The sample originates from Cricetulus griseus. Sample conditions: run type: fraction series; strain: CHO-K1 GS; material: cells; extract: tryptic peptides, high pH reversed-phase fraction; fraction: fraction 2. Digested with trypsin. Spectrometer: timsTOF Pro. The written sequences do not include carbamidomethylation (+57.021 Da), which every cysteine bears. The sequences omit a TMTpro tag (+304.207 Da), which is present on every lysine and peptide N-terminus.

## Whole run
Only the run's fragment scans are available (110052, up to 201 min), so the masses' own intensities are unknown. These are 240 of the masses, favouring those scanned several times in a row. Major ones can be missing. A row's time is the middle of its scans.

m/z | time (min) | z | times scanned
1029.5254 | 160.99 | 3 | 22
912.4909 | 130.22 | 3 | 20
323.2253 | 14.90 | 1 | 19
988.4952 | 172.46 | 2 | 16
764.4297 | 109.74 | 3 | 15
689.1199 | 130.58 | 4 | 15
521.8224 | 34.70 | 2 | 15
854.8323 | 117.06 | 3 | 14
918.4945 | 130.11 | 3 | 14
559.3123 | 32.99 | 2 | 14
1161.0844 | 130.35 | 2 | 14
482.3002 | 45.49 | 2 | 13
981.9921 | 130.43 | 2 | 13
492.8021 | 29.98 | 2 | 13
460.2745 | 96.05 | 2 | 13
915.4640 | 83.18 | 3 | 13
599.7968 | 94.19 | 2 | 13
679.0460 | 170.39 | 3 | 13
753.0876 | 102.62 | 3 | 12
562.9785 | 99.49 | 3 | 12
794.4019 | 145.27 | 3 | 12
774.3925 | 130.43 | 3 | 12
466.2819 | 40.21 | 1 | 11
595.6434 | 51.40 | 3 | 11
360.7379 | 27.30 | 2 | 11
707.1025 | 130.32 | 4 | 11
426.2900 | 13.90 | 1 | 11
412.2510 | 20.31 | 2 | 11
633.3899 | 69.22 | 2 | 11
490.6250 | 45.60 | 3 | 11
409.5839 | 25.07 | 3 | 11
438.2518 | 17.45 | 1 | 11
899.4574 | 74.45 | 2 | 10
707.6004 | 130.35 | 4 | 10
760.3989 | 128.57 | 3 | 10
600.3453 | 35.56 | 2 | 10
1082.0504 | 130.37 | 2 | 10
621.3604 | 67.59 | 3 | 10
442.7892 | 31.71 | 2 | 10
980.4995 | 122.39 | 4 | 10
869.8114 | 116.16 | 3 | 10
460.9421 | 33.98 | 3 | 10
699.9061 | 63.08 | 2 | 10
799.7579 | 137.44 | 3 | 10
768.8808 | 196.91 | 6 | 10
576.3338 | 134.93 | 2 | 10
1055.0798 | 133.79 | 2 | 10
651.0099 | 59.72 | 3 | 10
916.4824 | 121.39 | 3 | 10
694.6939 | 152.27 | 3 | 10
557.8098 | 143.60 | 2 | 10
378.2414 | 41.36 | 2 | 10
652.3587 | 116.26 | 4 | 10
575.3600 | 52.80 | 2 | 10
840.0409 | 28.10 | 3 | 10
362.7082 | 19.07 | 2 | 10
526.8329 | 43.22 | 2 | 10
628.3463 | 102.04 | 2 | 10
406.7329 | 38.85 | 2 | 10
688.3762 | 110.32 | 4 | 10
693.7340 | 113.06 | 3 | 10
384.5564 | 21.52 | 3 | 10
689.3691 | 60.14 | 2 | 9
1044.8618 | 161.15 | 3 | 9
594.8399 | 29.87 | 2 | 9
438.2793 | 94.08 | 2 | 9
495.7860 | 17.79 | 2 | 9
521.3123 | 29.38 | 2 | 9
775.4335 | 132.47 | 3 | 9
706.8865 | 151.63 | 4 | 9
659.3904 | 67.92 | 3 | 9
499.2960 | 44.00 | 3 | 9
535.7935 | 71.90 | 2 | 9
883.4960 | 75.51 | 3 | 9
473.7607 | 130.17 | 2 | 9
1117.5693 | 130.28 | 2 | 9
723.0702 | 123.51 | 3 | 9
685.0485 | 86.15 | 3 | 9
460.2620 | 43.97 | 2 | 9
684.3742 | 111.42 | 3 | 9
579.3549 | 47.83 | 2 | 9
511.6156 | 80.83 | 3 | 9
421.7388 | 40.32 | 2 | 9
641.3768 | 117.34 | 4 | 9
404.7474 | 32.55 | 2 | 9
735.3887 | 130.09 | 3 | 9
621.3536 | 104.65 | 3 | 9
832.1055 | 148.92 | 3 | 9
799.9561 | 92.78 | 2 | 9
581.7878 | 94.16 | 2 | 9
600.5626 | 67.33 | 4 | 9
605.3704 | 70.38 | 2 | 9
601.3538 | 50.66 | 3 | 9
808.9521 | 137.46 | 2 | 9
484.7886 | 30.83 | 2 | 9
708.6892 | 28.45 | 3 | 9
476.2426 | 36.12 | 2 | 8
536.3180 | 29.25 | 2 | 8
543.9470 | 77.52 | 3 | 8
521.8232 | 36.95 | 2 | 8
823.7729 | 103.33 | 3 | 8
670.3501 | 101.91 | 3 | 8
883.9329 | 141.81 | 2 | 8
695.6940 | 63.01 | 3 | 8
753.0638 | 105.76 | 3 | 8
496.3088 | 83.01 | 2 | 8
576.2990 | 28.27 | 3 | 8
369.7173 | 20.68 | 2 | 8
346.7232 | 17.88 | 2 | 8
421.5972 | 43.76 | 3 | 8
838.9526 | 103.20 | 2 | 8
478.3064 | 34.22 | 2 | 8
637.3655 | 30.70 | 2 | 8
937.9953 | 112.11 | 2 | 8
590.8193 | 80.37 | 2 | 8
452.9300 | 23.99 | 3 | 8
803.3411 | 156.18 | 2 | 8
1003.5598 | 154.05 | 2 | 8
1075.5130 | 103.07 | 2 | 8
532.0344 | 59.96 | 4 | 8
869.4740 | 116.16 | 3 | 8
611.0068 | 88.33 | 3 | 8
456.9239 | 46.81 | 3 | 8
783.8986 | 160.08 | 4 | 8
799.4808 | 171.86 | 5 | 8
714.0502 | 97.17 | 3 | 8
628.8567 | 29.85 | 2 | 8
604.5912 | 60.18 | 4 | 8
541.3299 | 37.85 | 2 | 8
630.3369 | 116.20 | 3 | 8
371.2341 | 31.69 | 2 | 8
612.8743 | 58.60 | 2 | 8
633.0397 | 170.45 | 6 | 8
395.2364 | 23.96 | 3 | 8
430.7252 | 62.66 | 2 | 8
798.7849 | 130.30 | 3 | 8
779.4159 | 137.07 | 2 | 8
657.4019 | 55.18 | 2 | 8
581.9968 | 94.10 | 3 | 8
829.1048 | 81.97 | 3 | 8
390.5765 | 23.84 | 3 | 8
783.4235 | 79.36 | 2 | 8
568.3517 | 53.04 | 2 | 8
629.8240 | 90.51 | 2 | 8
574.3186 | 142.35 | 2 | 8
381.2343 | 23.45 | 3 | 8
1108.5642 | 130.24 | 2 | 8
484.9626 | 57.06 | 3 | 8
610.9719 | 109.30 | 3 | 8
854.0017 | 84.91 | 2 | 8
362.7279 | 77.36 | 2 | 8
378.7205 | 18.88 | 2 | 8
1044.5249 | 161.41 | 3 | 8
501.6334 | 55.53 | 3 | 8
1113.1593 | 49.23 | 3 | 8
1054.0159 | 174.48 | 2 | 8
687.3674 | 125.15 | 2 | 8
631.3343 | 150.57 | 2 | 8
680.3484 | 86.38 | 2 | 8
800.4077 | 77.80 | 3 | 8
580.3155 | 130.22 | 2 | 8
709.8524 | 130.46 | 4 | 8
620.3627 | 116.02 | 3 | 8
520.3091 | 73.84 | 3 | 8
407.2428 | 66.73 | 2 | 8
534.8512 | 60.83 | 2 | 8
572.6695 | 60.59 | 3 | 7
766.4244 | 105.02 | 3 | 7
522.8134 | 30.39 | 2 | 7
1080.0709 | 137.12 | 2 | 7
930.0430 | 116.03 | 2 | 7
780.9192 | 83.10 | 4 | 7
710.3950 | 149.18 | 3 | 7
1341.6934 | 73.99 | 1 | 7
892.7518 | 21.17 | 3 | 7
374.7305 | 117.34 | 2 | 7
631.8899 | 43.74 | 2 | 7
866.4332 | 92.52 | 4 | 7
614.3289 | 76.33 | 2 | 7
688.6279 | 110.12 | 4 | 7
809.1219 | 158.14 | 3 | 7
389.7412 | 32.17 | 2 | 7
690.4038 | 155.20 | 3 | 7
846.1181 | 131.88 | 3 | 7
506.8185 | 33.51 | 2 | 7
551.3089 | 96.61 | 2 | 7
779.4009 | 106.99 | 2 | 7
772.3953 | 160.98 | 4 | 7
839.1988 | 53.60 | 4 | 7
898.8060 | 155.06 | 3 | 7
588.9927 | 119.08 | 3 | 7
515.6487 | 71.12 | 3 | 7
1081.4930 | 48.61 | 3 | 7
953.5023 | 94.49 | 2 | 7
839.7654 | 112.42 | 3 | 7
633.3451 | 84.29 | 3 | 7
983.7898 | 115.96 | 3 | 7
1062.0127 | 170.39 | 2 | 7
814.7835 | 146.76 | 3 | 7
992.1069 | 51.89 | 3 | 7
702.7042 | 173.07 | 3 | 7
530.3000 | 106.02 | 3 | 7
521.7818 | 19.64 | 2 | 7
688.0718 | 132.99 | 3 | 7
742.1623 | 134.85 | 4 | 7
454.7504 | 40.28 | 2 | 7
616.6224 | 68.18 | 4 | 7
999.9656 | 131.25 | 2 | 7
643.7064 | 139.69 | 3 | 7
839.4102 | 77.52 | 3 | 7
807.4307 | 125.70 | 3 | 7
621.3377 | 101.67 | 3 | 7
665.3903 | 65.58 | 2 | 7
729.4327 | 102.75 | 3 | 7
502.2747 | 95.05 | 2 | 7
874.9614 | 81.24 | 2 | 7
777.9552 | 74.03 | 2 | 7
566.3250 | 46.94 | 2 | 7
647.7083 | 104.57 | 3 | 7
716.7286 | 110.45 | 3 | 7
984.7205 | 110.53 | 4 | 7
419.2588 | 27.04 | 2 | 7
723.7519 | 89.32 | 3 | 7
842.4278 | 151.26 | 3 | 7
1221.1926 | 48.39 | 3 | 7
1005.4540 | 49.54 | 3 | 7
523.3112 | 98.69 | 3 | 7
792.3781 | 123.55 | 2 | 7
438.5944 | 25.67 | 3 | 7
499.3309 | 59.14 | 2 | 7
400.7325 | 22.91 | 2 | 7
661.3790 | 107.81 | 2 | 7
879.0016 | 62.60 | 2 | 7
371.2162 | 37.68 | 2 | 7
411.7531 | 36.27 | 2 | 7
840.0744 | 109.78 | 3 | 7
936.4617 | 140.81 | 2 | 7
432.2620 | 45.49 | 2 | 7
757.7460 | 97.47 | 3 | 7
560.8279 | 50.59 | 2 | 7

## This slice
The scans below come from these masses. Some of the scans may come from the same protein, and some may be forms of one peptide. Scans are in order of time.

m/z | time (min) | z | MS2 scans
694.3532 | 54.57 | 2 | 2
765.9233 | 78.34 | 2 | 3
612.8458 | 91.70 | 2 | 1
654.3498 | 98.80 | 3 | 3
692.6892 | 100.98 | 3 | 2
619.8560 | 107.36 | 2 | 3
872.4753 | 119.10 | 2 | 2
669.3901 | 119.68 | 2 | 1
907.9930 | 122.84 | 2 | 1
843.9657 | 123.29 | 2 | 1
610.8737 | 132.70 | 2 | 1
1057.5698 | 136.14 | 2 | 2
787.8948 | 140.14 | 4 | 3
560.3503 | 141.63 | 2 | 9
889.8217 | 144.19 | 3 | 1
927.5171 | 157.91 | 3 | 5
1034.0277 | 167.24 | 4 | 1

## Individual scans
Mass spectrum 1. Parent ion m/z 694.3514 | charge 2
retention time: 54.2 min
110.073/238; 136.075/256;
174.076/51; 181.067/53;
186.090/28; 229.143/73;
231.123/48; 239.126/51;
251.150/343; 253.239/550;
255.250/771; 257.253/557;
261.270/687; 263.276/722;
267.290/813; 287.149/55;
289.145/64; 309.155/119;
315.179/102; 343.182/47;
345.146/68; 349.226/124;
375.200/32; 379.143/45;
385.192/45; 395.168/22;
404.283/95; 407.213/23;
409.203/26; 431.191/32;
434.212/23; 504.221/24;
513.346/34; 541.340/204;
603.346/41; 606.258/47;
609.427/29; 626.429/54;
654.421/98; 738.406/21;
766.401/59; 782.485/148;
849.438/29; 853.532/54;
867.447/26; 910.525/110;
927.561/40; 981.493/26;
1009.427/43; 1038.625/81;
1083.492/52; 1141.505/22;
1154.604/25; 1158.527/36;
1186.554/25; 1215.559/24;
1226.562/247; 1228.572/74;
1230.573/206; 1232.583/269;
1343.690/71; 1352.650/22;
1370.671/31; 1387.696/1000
Putative peptide: PGSGYTNTMR, probability 65%
Identified fragments:
407.213,y3
603.346,b4
766.401,b5
867.447,b6
981.493,b7
504.221,y4-17
849.438,b6-18
738.406,a5
1387.696,prec
136.075,Imm-Y

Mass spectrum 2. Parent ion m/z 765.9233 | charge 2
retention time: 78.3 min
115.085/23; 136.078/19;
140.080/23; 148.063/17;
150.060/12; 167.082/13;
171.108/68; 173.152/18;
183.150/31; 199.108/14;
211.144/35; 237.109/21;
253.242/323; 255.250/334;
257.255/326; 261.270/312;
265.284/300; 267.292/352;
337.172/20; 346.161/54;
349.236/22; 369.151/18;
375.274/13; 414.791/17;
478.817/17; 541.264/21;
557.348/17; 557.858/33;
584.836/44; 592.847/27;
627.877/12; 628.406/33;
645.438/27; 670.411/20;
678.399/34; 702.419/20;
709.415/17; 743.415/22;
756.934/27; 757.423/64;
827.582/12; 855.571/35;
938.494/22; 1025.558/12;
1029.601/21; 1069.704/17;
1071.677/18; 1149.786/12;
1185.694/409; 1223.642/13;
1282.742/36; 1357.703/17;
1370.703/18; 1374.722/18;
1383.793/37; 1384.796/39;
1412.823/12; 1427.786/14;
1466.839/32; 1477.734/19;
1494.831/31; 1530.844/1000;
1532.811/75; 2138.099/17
Putative peptide: RLAPITNDPTE, probability 98%
Identified fragments:
148.063,y1
346.161,y3
645.438,b3
855.571,b5
478.817,b6^2
1185.694,b8
1282.742,b9
1383.793,b10
628.406,b3-17
584.836,b8-17^2
827.582,a5
757.423,prec-17^2
1530.844,prec
1384.796,b10 iso1

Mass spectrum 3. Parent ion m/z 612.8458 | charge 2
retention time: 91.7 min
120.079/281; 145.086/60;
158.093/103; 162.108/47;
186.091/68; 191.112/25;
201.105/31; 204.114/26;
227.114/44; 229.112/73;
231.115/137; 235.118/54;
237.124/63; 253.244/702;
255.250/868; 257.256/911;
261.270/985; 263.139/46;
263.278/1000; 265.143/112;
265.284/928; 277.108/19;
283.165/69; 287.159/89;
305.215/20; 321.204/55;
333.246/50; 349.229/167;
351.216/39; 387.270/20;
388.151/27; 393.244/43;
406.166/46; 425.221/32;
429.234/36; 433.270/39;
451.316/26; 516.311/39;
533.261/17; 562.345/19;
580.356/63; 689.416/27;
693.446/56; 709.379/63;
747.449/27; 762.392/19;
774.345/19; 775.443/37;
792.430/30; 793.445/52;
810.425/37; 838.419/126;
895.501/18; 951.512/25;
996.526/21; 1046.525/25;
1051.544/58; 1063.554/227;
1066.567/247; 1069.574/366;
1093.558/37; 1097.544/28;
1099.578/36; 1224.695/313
Putative peptide: QFEELVR, probability 40%
Identified fragments:
387.270,y3
516.311,y4
792.430,y6
433.270,b1
709.379,b3
838.419,b4
951.512,b5
158.093,y1-17
810.425,a4
120.079,Imm-F
305.215,whole tag

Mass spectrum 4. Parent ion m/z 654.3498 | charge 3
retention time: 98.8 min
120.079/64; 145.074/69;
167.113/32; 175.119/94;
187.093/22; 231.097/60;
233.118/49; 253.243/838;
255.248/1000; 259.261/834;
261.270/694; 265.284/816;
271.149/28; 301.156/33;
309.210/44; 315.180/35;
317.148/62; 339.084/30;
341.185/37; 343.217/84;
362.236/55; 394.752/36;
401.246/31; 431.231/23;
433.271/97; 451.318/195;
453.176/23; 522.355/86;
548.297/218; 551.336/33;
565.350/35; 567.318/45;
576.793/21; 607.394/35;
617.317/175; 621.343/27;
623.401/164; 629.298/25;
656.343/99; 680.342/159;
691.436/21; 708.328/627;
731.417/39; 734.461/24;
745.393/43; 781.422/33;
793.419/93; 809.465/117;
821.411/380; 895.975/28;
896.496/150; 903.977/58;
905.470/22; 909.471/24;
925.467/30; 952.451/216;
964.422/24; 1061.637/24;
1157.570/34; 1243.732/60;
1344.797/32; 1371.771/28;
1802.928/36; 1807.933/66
Putative peptide: GADCIMLSGETAK, probability 99%
Identified fragments:
451.318,y1
522.355,y2
623.401,y3
809.465,y5
896.496,y6
362.236,b1
433.271,b2
548.297,b3
708.328,b4
821.411,b5
952.451,b6
793.419,a5

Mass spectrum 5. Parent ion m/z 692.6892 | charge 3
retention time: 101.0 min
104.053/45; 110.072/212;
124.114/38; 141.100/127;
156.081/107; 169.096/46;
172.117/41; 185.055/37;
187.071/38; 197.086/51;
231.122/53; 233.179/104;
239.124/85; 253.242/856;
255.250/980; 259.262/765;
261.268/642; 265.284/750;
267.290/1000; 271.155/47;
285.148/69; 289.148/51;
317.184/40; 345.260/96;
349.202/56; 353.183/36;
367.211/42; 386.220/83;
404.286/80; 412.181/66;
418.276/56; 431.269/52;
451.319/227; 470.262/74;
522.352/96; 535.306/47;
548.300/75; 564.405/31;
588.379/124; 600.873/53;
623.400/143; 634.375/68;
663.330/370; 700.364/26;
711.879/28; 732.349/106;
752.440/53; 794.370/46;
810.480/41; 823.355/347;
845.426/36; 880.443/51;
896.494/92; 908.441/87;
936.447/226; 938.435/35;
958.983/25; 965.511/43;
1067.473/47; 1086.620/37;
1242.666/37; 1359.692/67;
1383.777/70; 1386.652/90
Compared with scan 4, the neutral mass is about 115.02 Da heavier. Shared peaks include that scan's y1, y2, y3 and y6. Moved by the same mass: scan 4's b2 to 548.300 (b3 here), b3 to 663.330 (b4 here), b4 to 823.355 (b5 here), b5 to 936.447 (b6 here), b6 to 1067.473 (b7 here).
Putative peptide: DGADCIMLSGETAK, probability 99%
Identified fragments:
451.319,y1
522.352,y2
623.400,y3
752.440,y4
896.494,y6
548.300,b3
663.330,b4
823.355,b5
936.447,b6
1067.473,b7
908.441,a6
104.053,Imm-M

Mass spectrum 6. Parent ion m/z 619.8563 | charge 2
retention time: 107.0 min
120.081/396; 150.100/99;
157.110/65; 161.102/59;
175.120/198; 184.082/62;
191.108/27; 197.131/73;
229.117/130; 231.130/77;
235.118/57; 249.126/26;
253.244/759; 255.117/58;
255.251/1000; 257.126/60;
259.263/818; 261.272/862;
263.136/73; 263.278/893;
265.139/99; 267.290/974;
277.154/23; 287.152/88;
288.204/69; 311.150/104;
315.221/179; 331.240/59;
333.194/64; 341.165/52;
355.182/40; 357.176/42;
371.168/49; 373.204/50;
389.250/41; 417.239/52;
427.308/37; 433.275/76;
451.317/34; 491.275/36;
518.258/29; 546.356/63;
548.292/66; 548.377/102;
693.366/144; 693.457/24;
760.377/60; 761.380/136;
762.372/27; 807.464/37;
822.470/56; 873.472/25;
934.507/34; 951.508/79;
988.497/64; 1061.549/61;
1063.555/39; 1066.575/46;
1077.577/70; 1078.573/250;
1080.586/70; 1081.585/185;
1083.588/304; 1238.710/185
Putative peptide: QLFEELR, probability 90%
Identified fragments:
175.120,y1
288.204,y2
417.239,y3
693.366,y5
433.275,b1
546.356,b2
822.470,b4
951.508,b5
157.110,y1-18
265.139,y4-17^2
1238.710,prec
120.081,Imm-F

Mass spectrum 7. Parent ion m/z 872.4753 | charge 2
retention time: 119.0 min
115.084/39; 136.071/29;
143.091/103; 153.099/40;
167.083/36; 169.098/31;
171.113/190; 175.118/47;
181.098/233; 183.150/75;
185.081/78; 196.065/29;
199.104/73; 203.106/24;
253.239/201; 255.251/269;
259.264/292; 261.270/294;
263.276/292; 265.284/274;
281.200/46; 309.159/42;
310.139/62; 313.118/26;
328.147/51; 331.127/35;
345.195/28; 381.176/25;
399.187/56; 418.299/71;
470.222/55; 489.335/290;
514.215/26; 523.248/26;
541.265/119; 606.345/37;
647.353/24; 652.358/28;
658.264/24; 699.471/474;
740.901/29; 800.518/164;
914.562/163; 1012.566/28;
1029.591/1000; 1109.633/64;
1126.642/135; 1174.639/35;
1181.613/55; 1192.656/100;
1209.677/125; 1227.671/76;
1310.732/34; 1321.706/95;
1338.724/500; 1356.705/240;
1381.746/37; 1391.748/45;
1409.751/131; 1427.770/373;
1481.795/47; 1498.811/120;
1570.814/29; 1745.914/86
Putative peptide: LAPITNDPTEAAAVG, probability 99%
Identified fragments:
418.299,b1
489.335,b2
699.471,b4
800.518,b5
914.562,b6
1029.591,b7
1126.642,b8
1427.770,b11
1498.811,b12
1012.566,b7-17
1209.677,b9-18
1338.724,b10-18
1409.751,b11-18
169.098,internal-AP
171.113,internal-AV
331.127,internal-TND
399.187,internal-PTEA
470.222,internal-PTEAA
541.265,internal-PITND

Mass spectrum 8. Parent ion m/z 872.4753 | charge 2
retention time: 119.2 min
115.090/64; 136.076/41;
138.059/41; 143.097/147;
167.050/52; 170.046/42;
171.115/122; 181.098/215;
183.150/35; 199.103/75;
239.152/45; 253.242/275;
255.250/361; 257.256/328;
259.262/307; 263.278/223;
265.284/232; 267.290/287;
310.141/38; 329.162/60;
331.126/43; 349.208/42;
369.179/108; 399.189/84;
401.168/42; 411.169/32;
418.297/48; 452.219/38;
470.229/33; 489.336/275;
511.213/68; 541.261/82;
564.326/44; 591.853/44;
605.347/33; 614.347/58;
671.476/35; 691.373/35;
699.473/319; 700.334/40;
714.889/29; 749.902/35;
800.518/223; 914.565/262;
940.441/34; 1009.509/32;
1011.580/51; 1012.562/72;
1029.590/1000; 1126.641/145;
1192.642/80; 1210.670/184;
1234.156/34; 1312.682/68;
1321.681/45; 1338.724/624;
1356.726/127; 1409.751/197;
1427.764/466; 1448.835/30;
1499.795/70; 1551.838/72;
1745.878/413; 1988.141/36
Same precursor as scan 7 and at about the same time. The peaks in common include that scan's b1, b2, b4, b5, b6, b7, b8 and b11.
Putative peptide: LAPITNDPTEAAAVG, probability 99%
Identified fragments:
418.297,b1
489.336,b2
699.473,b4
800.518,b5
914.565,b6
1029.590,b7
1126.641,b8
1356.726,b10
1427.764,b11
1011.580,b7-18
1012.562,b7-17
1210.670,b9-17
1338.724,b10-18
1409.751,b11-18
1551.838,b13-18
671.476,a4
331.126,internal-TND
399.189,internal-PTEA
541.261,internal-PITND

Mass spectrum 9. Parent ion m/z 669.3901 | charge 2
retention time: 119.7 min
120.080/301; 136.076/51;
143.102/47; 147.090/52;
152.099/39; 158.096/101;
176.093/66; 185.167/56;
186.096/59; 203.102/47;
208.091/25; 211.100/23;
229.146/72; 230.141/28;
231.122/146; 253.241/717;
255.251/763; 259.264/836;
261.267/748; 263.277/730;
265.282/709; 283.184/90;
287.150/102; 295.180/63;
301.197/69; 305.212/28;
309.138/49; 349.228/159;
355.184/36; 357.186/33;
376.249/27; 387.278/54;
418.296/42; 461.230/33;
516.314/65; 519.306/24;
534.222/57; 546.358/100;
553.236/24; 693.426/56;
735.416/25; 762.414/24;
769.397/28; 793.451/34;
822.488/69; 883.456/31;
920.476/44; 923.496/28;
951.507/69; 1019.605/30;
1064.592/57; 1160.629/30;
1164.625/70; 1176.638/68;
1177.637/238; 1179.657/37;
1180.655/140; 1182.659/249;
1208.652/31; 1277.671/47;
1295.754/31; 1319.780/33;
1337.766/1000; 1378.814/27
Putative peptide: LQFEELVR, probability 90%
Identified fragments:
387.278,y3
516.314,y4
920.476,y7
418.296,b1
546.358,b2
693.426,b3
951.507,b5
1064.592,b6
1337.766,prec
120.080,Imm-F
305.212,whole tag

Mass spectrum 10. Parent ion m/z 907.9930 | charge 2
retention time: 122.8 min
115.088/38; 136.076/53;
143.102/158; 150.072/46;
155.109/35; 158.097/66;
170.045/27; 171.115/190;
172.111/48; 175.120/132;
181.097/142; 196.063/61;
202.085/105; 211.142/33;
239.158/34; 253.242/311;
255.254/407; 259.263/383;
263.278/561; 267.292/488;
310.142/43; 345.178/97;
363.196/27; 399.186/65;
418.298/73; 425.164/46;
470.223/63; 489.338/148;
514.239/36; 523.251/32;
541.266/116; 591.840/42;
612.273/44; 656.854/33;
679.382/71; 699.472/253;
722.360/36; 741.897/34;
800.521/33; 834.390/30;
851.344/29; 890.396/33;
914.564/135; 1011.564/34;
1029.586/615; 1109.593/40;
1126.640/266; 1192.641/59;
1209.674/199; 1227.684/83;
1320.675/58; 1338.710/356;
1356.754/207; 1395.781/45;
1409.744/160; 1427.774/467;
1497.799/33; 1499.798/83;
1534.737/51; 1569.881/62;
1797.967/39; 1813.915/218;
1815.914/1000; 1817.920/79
Against scan 7, the neutral mass is about 71.04 Da heavier. The peaks in common include scan 7's b1, b2, b4, b5, b6, b7, b8 and b11.
Putative peptide: LAPITNDPTEAAAVGA, probability 99%
Identified fragments:
418.298,b1
489.338,b2
699.472,b4
800.521,b5
914.564,b6
1029.586,b7
1126.640,b8
1227.684,b9
1356.754,b10
1427.774,b11
1011.564,b7-18
1209.674,b9-18
1338.710,b10-18
1409.744,b11-18
399.186,internal-PTEA
470.223,internal-PTEAA
541.266,internal-PITND

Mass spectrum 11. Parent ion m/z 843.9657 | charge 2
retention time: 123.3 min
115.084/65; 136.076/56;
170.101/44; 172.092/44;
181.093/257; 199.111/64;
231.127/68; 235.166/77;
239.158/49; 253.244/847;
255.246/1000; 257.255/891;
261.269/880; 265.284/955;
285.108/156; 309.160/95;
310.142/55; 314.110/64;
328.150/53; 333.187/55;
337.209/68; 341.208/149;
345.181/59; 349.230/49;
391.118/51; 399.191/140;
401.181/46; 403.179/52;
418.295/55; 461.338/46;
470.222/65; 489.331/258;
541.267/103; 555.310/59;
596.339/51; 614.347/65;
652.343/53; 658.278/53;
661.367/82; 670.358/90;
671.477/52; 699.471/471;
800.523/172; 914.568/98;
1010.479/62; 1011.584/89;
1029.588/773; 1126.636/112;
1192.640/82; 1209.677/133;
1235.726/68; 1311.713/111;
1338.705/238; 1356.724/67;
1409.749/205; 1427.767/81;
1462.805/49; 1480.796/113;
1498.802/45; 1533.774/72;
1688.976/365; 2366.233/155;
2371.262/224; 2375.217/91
Relative to scan 7, this peptide measures about 57.02 Da lighter. The peaks in common include that scan's b2, b4, b5, b6, b7, b8, b11 and b12.
Putative peptide: LAPITNDPTEAAAV, probability 99%
Identified fragments:
418.295,b1
489.331,b2
699.471,b4
800.523,b5
914.568,b6
1029.588,b7
1126.636,b8
1356.724,b10
1427.767,b11
1498.802,b12
1011.584,b7-18
1209.677,b9-18
1338.705,b10-18
1409.749,b11-18
1480.796,b12-18
461.338,a2
671.477,a4
328.150,internal-PTE
470.222,internal-PTEAA

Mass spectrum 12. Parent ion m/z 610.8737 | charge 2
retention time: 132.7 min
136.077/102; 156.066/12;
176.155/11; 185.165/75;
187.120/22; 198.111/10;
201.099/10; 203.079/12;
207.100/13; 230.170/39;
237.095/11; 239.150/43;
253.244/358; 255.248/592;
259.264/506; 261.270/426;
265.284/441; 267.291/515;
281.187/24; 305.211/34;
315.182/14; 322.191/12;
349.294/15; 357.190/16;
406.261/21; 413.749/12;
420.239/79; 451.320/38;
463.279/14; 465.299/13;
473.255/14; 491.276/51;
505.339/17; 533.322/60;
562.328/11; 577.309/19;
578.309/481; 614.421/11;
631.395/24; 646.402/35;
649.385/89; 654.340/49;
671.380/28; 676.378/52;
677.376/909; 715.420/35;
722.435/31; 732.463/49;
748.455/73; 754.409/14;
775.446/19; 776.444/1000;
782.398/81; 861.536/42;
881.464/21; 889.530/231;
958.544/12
Putative peptide: TGDVVIVLT, probability 95%
Identified fragments:
406.261,b1
463.279,b2
578.309,b3
677.376,b4
776.444,b5
889.530,b6
649.385,a4
748.455,a5
861.536,a6
305.211,whole tag

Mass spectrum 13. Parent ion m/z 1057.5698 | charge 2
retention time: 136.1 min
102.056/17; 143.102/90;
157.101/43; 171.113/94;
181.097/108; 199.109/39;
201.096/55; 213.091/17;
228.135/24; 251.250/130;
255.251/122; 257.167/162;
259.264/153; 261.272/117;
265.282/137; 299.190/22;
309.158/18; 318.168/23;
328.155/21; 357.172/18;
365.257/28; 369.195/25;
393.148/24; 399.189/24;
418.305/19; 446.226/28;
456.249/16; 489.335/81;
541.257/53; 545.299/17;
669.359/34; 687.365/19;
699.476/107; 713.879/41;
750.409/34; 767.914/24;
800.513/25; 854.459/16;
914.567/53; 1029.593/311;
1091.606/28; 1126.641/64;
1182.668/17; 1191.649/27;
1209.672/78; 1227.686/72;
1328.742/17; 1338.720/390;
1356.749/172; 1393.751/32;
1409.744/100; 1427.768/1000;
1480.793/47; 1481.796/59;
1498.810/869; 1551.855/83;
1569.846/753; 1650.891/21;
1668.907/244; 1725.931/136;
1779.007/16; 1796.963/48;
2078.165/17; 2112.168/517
Compared with scan 10, the neutral mass is about 299.15 Da heavier. Recurring here: scan 10's b4, b5, b6, b7, b8, b9, b10 and b11.
Putative peptide: LAPITNDPTEAAAVGAVEA, probability 99%
Identified fragments:
318.168,y3
446.226,y5
545.299,y6
687.365,y8
418.305,b1
489.335,b2
699.476,b4
800.513,b5
914.567,b6
1029.593,b7
1126.641,b8
1227.686,b9
1356.749,b10
1427.768,b11
1498.810,b12
1569.846,b13
1668.907,b14
1725.931,b15
1796.963,b16
669.359,y8-18
1209.672,b9-18
1338.720,b10-18
1409.744,b11-18
1480.793,b12-18
1481.796,b12-17
1551.855,b13-18
1650.891,b14-18
1328.742,a10
171.113,internal-AV
181.097,internal-PT-18
199.109,internal-PT
228.135,internal-AVG
399.189,internal-PTEA
102.056,Imm-E

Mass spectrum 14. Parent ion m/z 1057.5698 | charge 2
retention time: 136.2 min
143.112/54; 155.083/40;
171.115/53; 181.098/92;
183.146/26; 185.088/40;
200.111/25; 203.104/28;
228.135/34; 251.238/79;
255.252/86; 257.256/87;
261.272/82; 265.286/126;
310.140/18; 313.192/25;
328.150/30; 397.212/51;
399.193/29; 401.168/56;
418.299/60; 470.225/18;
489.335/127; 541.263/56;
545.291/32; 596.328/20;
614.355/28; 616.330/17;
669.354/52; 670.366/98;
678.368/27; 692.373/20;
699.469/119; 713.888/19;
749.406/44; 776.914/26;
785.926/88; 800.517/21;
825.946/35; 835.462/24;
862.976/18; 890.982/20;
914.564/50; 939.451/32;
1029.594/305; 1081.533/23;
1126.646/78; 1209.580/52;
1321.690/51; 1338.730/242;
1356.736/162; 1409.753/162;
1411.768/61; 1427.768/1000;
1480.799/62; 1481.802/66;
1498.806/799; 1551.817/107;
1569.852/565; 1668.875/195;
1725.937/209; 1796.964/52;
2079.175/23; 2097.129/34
Same precursor as scan 13 and at about the same time. The peaks in common include scan 13's b8, b10, b11, b12, b13, b15, b16 and y6.
Putative peptide: LAPITNDPTEAAAVGAVEA, probability 99%
Identified fragments:
545.291,y6
616.330,y7
418.299,b1
489.335,b2
699.469,b4
800.517,b5
914.564,b6
1029.594,b7
1126.646,b8
1356.736,b10
1427.768,b11
1498.806,b12
1569.852,b13
1725.937,b15
1796.964,b16
669.354,y8-18
1338.730,b10-18
1409.753,b11-18
1480.799,b12-18
1481.802,b12-17
1551.817,b13-18
228.135,internal-AVG
310.140,internal-PTE-18
328.150,internal-PTE
470.225,internal-PTEAA
541.263,internal-PITND

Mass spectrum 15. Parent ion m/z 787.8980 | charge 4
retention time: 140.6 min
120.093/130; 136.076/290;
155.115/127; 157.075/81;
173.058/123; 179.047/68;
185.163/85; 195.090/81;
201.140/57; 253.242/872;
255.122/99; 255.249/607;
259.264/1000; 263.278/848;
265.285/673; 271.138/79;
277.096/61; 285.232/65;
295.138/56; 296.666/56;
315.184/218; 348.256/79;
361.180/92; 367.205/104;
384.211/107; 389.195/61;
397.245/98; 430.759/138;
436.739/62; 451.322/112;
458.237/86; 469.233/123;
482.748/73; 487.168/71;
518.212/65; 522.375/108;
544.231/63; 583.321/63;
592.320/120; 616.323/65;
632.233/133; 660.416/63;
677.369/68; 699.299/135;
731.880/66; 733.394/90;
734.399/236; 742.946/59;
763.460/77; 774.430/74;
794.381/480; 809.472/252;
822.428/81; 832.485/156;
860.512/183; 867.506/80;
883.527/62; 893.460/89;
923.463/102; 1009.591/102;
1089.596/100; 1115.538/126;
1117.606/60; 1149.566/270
Putative peptide: AESSDVANAVLDGADCIM[+15.9949]LSGETAK, probability 90%
Identified fragments:
451.322,y1
809.472,y5
1009.591,y7
592.320,b3
794.381,b5
893.460,b6
1149.566,b9
348.256,a1

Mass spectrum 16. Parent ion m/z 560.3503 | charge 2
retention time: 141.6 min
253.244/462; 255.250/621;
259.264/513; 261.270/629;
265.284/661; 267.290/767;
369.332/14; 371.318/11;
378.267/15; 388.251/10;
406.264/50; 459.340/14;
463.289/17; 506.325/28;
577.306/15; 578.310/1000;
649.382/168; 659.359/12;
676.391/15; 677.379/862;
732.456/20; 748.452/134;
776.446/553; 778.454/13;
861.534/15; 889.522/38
Compared with scan 12, this peptide measures about 101.05 Da lighter. The peaks in common include that scan's b1, b2, b3, b4, b5 and b6.
Putative peptide: TGDVVIVL, probability 98%
Identified fragments:
406.264,b1
463.289,b2
578.310,b3
677.379,b4
776.446,b5
889.522,b6
659.359,b4-18
378.267,a1
649.382,a4
748.452,a5
861.534,a6

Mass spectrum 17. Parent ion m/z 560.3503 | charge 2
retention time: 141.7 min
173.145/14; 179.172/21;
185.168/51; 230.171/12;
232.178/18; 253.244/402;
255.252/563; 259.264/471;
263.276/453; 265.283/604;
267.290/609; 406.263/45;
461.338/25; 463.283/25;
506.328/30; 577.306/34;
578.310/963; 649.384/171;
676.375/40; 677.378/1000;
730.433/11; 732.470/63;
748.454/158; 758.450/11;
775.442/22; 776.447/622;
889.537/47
The same precursor as scan 16 and at about the same time. Shared peaks include that scan's b1, b2, b3, b4, b5 and b6.
Putative peptide: TGDVVIVL, probability 98%
Identified fragments:
406.263,b1
463.283,b2
578.310,b3
677.378,b4
776.447,b5
889.537,b6
649.384,a4
748.454,a5

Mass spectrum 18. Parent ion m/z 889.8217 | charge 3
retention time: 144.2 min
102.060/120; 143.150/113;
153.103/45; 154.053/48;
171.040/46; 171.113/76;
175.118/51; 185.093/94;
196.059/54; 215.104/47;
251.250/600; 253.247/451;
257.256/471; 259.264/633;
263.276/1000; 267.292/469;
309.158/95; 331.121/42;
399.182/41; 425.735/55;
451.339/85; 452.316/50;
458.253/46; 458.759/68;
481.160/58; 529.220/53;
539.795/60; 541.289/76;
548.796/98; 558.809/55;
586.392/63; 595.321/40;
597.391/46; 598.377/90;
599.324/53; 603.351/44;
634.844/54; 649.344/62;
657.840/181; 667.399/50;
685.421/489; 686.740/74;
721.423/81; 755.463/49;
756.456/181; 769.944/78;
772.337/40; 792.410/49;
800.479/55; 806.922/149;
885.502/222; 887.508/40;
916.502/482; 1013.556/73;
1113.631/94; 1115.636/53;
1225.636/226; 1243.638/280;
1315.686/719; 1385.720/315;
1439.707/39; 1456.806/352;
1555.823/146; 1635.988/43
Putative peptide: APITNDPTEAAAVGAVEASFK, probability 99%
Identified fragments:
598.377,y2
685.421,y3
756.456,y4
885.502,y5
586.392,b3
916.502,b6
1013.556,b7
1243.638,b9
1385.720,b11
1555.823,b13
667.399,y3-18
1225.636,b9-18
1439.707,b12-17

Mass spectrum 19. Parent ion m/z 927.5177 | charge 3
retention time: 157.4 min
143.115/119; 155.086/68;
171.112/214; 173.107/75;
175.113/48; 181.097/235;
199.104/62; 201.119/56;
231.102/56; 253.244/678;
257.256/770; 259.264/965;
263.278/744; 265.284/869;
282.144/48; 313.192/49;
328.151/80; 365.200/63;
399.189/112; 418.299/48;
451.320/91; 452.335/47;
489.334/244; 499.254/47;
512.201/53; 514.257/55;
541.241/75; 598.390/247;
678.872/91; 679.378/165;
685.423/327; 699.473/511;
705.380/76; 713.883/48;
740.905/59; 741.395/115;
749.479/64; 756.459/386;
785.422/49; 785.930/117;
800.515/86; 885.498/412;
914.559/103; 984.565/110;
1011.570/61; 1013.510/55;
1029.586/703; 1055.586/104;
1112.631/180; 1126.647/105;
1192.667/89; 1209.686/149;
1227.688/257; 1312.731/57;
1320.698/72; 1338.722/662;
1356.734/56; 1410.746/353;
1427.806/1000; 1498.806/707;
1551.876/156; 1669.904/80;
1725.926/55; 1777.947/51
Against scan 18, this peptide measures about 113.09 Da heavier. Shared peaks include that scan's y2, y3, y4 and y5. Shifted by that mass: that scan's b3 to 699.473 (b4 here), b6 to 1029.586 (b7 here), b7 to 1126.647 (b8 here), b9 to 1356.734 (b10 here), b11 to 1498.806 (b12 here).
Putative peptide: LAPITNDPTEAAAVGAVEASFK, probability 99%
Identified fragments:
451.320,y1
598.390,y2
685.423,y3
756.459,y4
885.498,y5
984.565,y6
1055.586,y7
1112.631,y8
418.299,b1
489.334,b2
699.473,b4
800.515,b5
914.559,b6
1029.586,b7
1126.647,b8
1227.688,b9
1356.734,b10
1498.806,b12
1725.926,b15
1011.570,b7-18
1209.686,b9-18
1338.722,b10-18
1410.746,b11-17
171.112,internal-AV
328.151,internal-PTE
399.189,internal-PTEA

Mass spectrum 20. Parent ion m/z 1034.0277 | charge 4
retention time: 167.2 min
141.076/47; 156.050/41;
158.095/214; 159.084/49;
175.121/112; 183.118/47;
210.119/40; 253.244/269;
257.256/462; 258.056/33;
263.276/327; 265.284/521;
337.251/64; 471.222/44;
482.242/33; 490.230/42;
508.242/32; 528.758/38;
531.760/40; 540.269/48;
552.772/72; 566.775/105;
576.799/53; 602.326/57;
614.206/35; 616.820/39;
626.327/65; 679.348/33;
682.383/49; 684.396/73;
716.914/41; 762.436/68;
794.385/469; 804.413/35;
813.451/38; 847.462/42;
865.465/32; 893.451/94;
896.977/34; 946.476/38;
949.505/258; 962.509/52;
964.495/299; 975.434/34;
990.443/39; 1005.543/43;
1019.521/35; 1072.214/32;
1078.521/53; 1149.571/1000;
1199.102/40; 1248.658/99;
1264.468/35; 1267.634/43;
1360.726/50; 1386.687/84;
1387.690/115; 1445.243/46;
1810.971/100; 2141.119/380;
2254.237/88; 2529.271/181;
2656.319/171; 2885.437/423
Relative to scan 15, the neutral mass is about 984.52 Da heavier. Recurring here: scan 15's b5, b6 and b9.
Putative peptide: AESSDVANAVLDGADCIMLSGETAKGDYPLEAVR, probability 99%
Identified fragments:
175.121,y1
684.396,y6
847.462,y7
962.509,y8
1019.521,y9
1005.543,y16^2
2141.119,y17
2254.237,y18
2529.271,y20
1386.687,y23^2
2885.437,y24
679.348,b4
794.385,b5
893.451,b6
964.495,b7
1078.521,b8
1149.571,b9
1248.658,b10
158.095,y1-17
896.977,y14-17^2
1199.102,y19-17^2
946.476,b7-18
865.465,a6

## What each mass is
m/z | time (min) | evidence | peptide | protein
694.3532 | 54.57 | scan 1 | PGSGYTNTMR (uncertain) | Pyruvate kinase (A0A098KXC0), if the peptide is right
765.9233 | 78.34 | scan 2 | RLAPITNDPTE | Pyruvate kinase (A0A098KXC0)
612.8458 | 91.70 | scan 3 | QFEELVR (only a guess) | Pyruvate kinase (A0A098KXC0), if the peptide is right
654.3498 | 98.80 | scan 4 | GADCIMLSGETAK | Pyruvate kinase (A0A098KXC0)
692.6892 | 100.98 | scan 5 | DGADCIMLSGETAK | Pyruvate kinase (A0A098KXC0)
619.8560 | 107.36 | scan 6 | QLFEELR | Pyruvate kinase (A0A098KXC0)
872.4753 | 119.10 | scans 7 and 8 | LAPITNDPTEAAAVG | Pyruvate kinase (A0A098KXC0)
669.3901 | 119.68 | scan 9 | LQFEELVR | Pyruvate kinase (A0A098KXC0)
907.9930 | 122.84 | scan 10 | LAPITNDPTEAAAVGA | Pyruvate kinase (A0A098KXC0)
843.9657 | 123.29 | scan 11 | LAPITNDPTEAAAV | Pyruvate kinase (A0A098KXC0)
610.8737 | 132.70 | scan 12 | TGDVVIVLT | Pyruvate kinase (A0A098KXC0)
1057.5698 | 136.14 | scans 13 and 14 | LAPITNDPTEAAAVGAVEA | Pyruvate kinase (A0A098KXC0)
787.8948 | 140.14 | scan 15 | AESSDVANAVLDGADCIM[+15.9949]LSGETAK | Pyruvate kinase (A0A098KXC0)
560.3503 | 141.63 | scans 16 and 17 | TGDVVIVL | Pyruvate kinase (A0A098KXC0)
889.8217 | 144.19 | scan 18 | APITNDPTEAAAVGAVEASFK | Pyruvate kinase (A0A098KXC0)
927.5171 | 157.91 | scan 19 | LAPITNDPTEAAAVGAVEASFK | Pyruvate kinase (A0A098KXC0)
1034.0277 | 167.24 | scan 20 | AESSDVANAVLDGADCIMLSGETAKGDYPLEAVR | Pyruvate kinase (A0A098KXC0)

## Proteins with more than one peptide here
- Scans 2, 4, 5, 6, 7, 8, 9, 10, 11, 12, 13, 14, 15, 16, 17, 18, 19 and 20: 15 peptides of Pyruvate kinase (H671_4g13041, A0A098KXC0). These scans cover residues 476-509, 526-533, 607-636 and 719-727 of its 745 residues. Scans 1 and 3 may belong here too.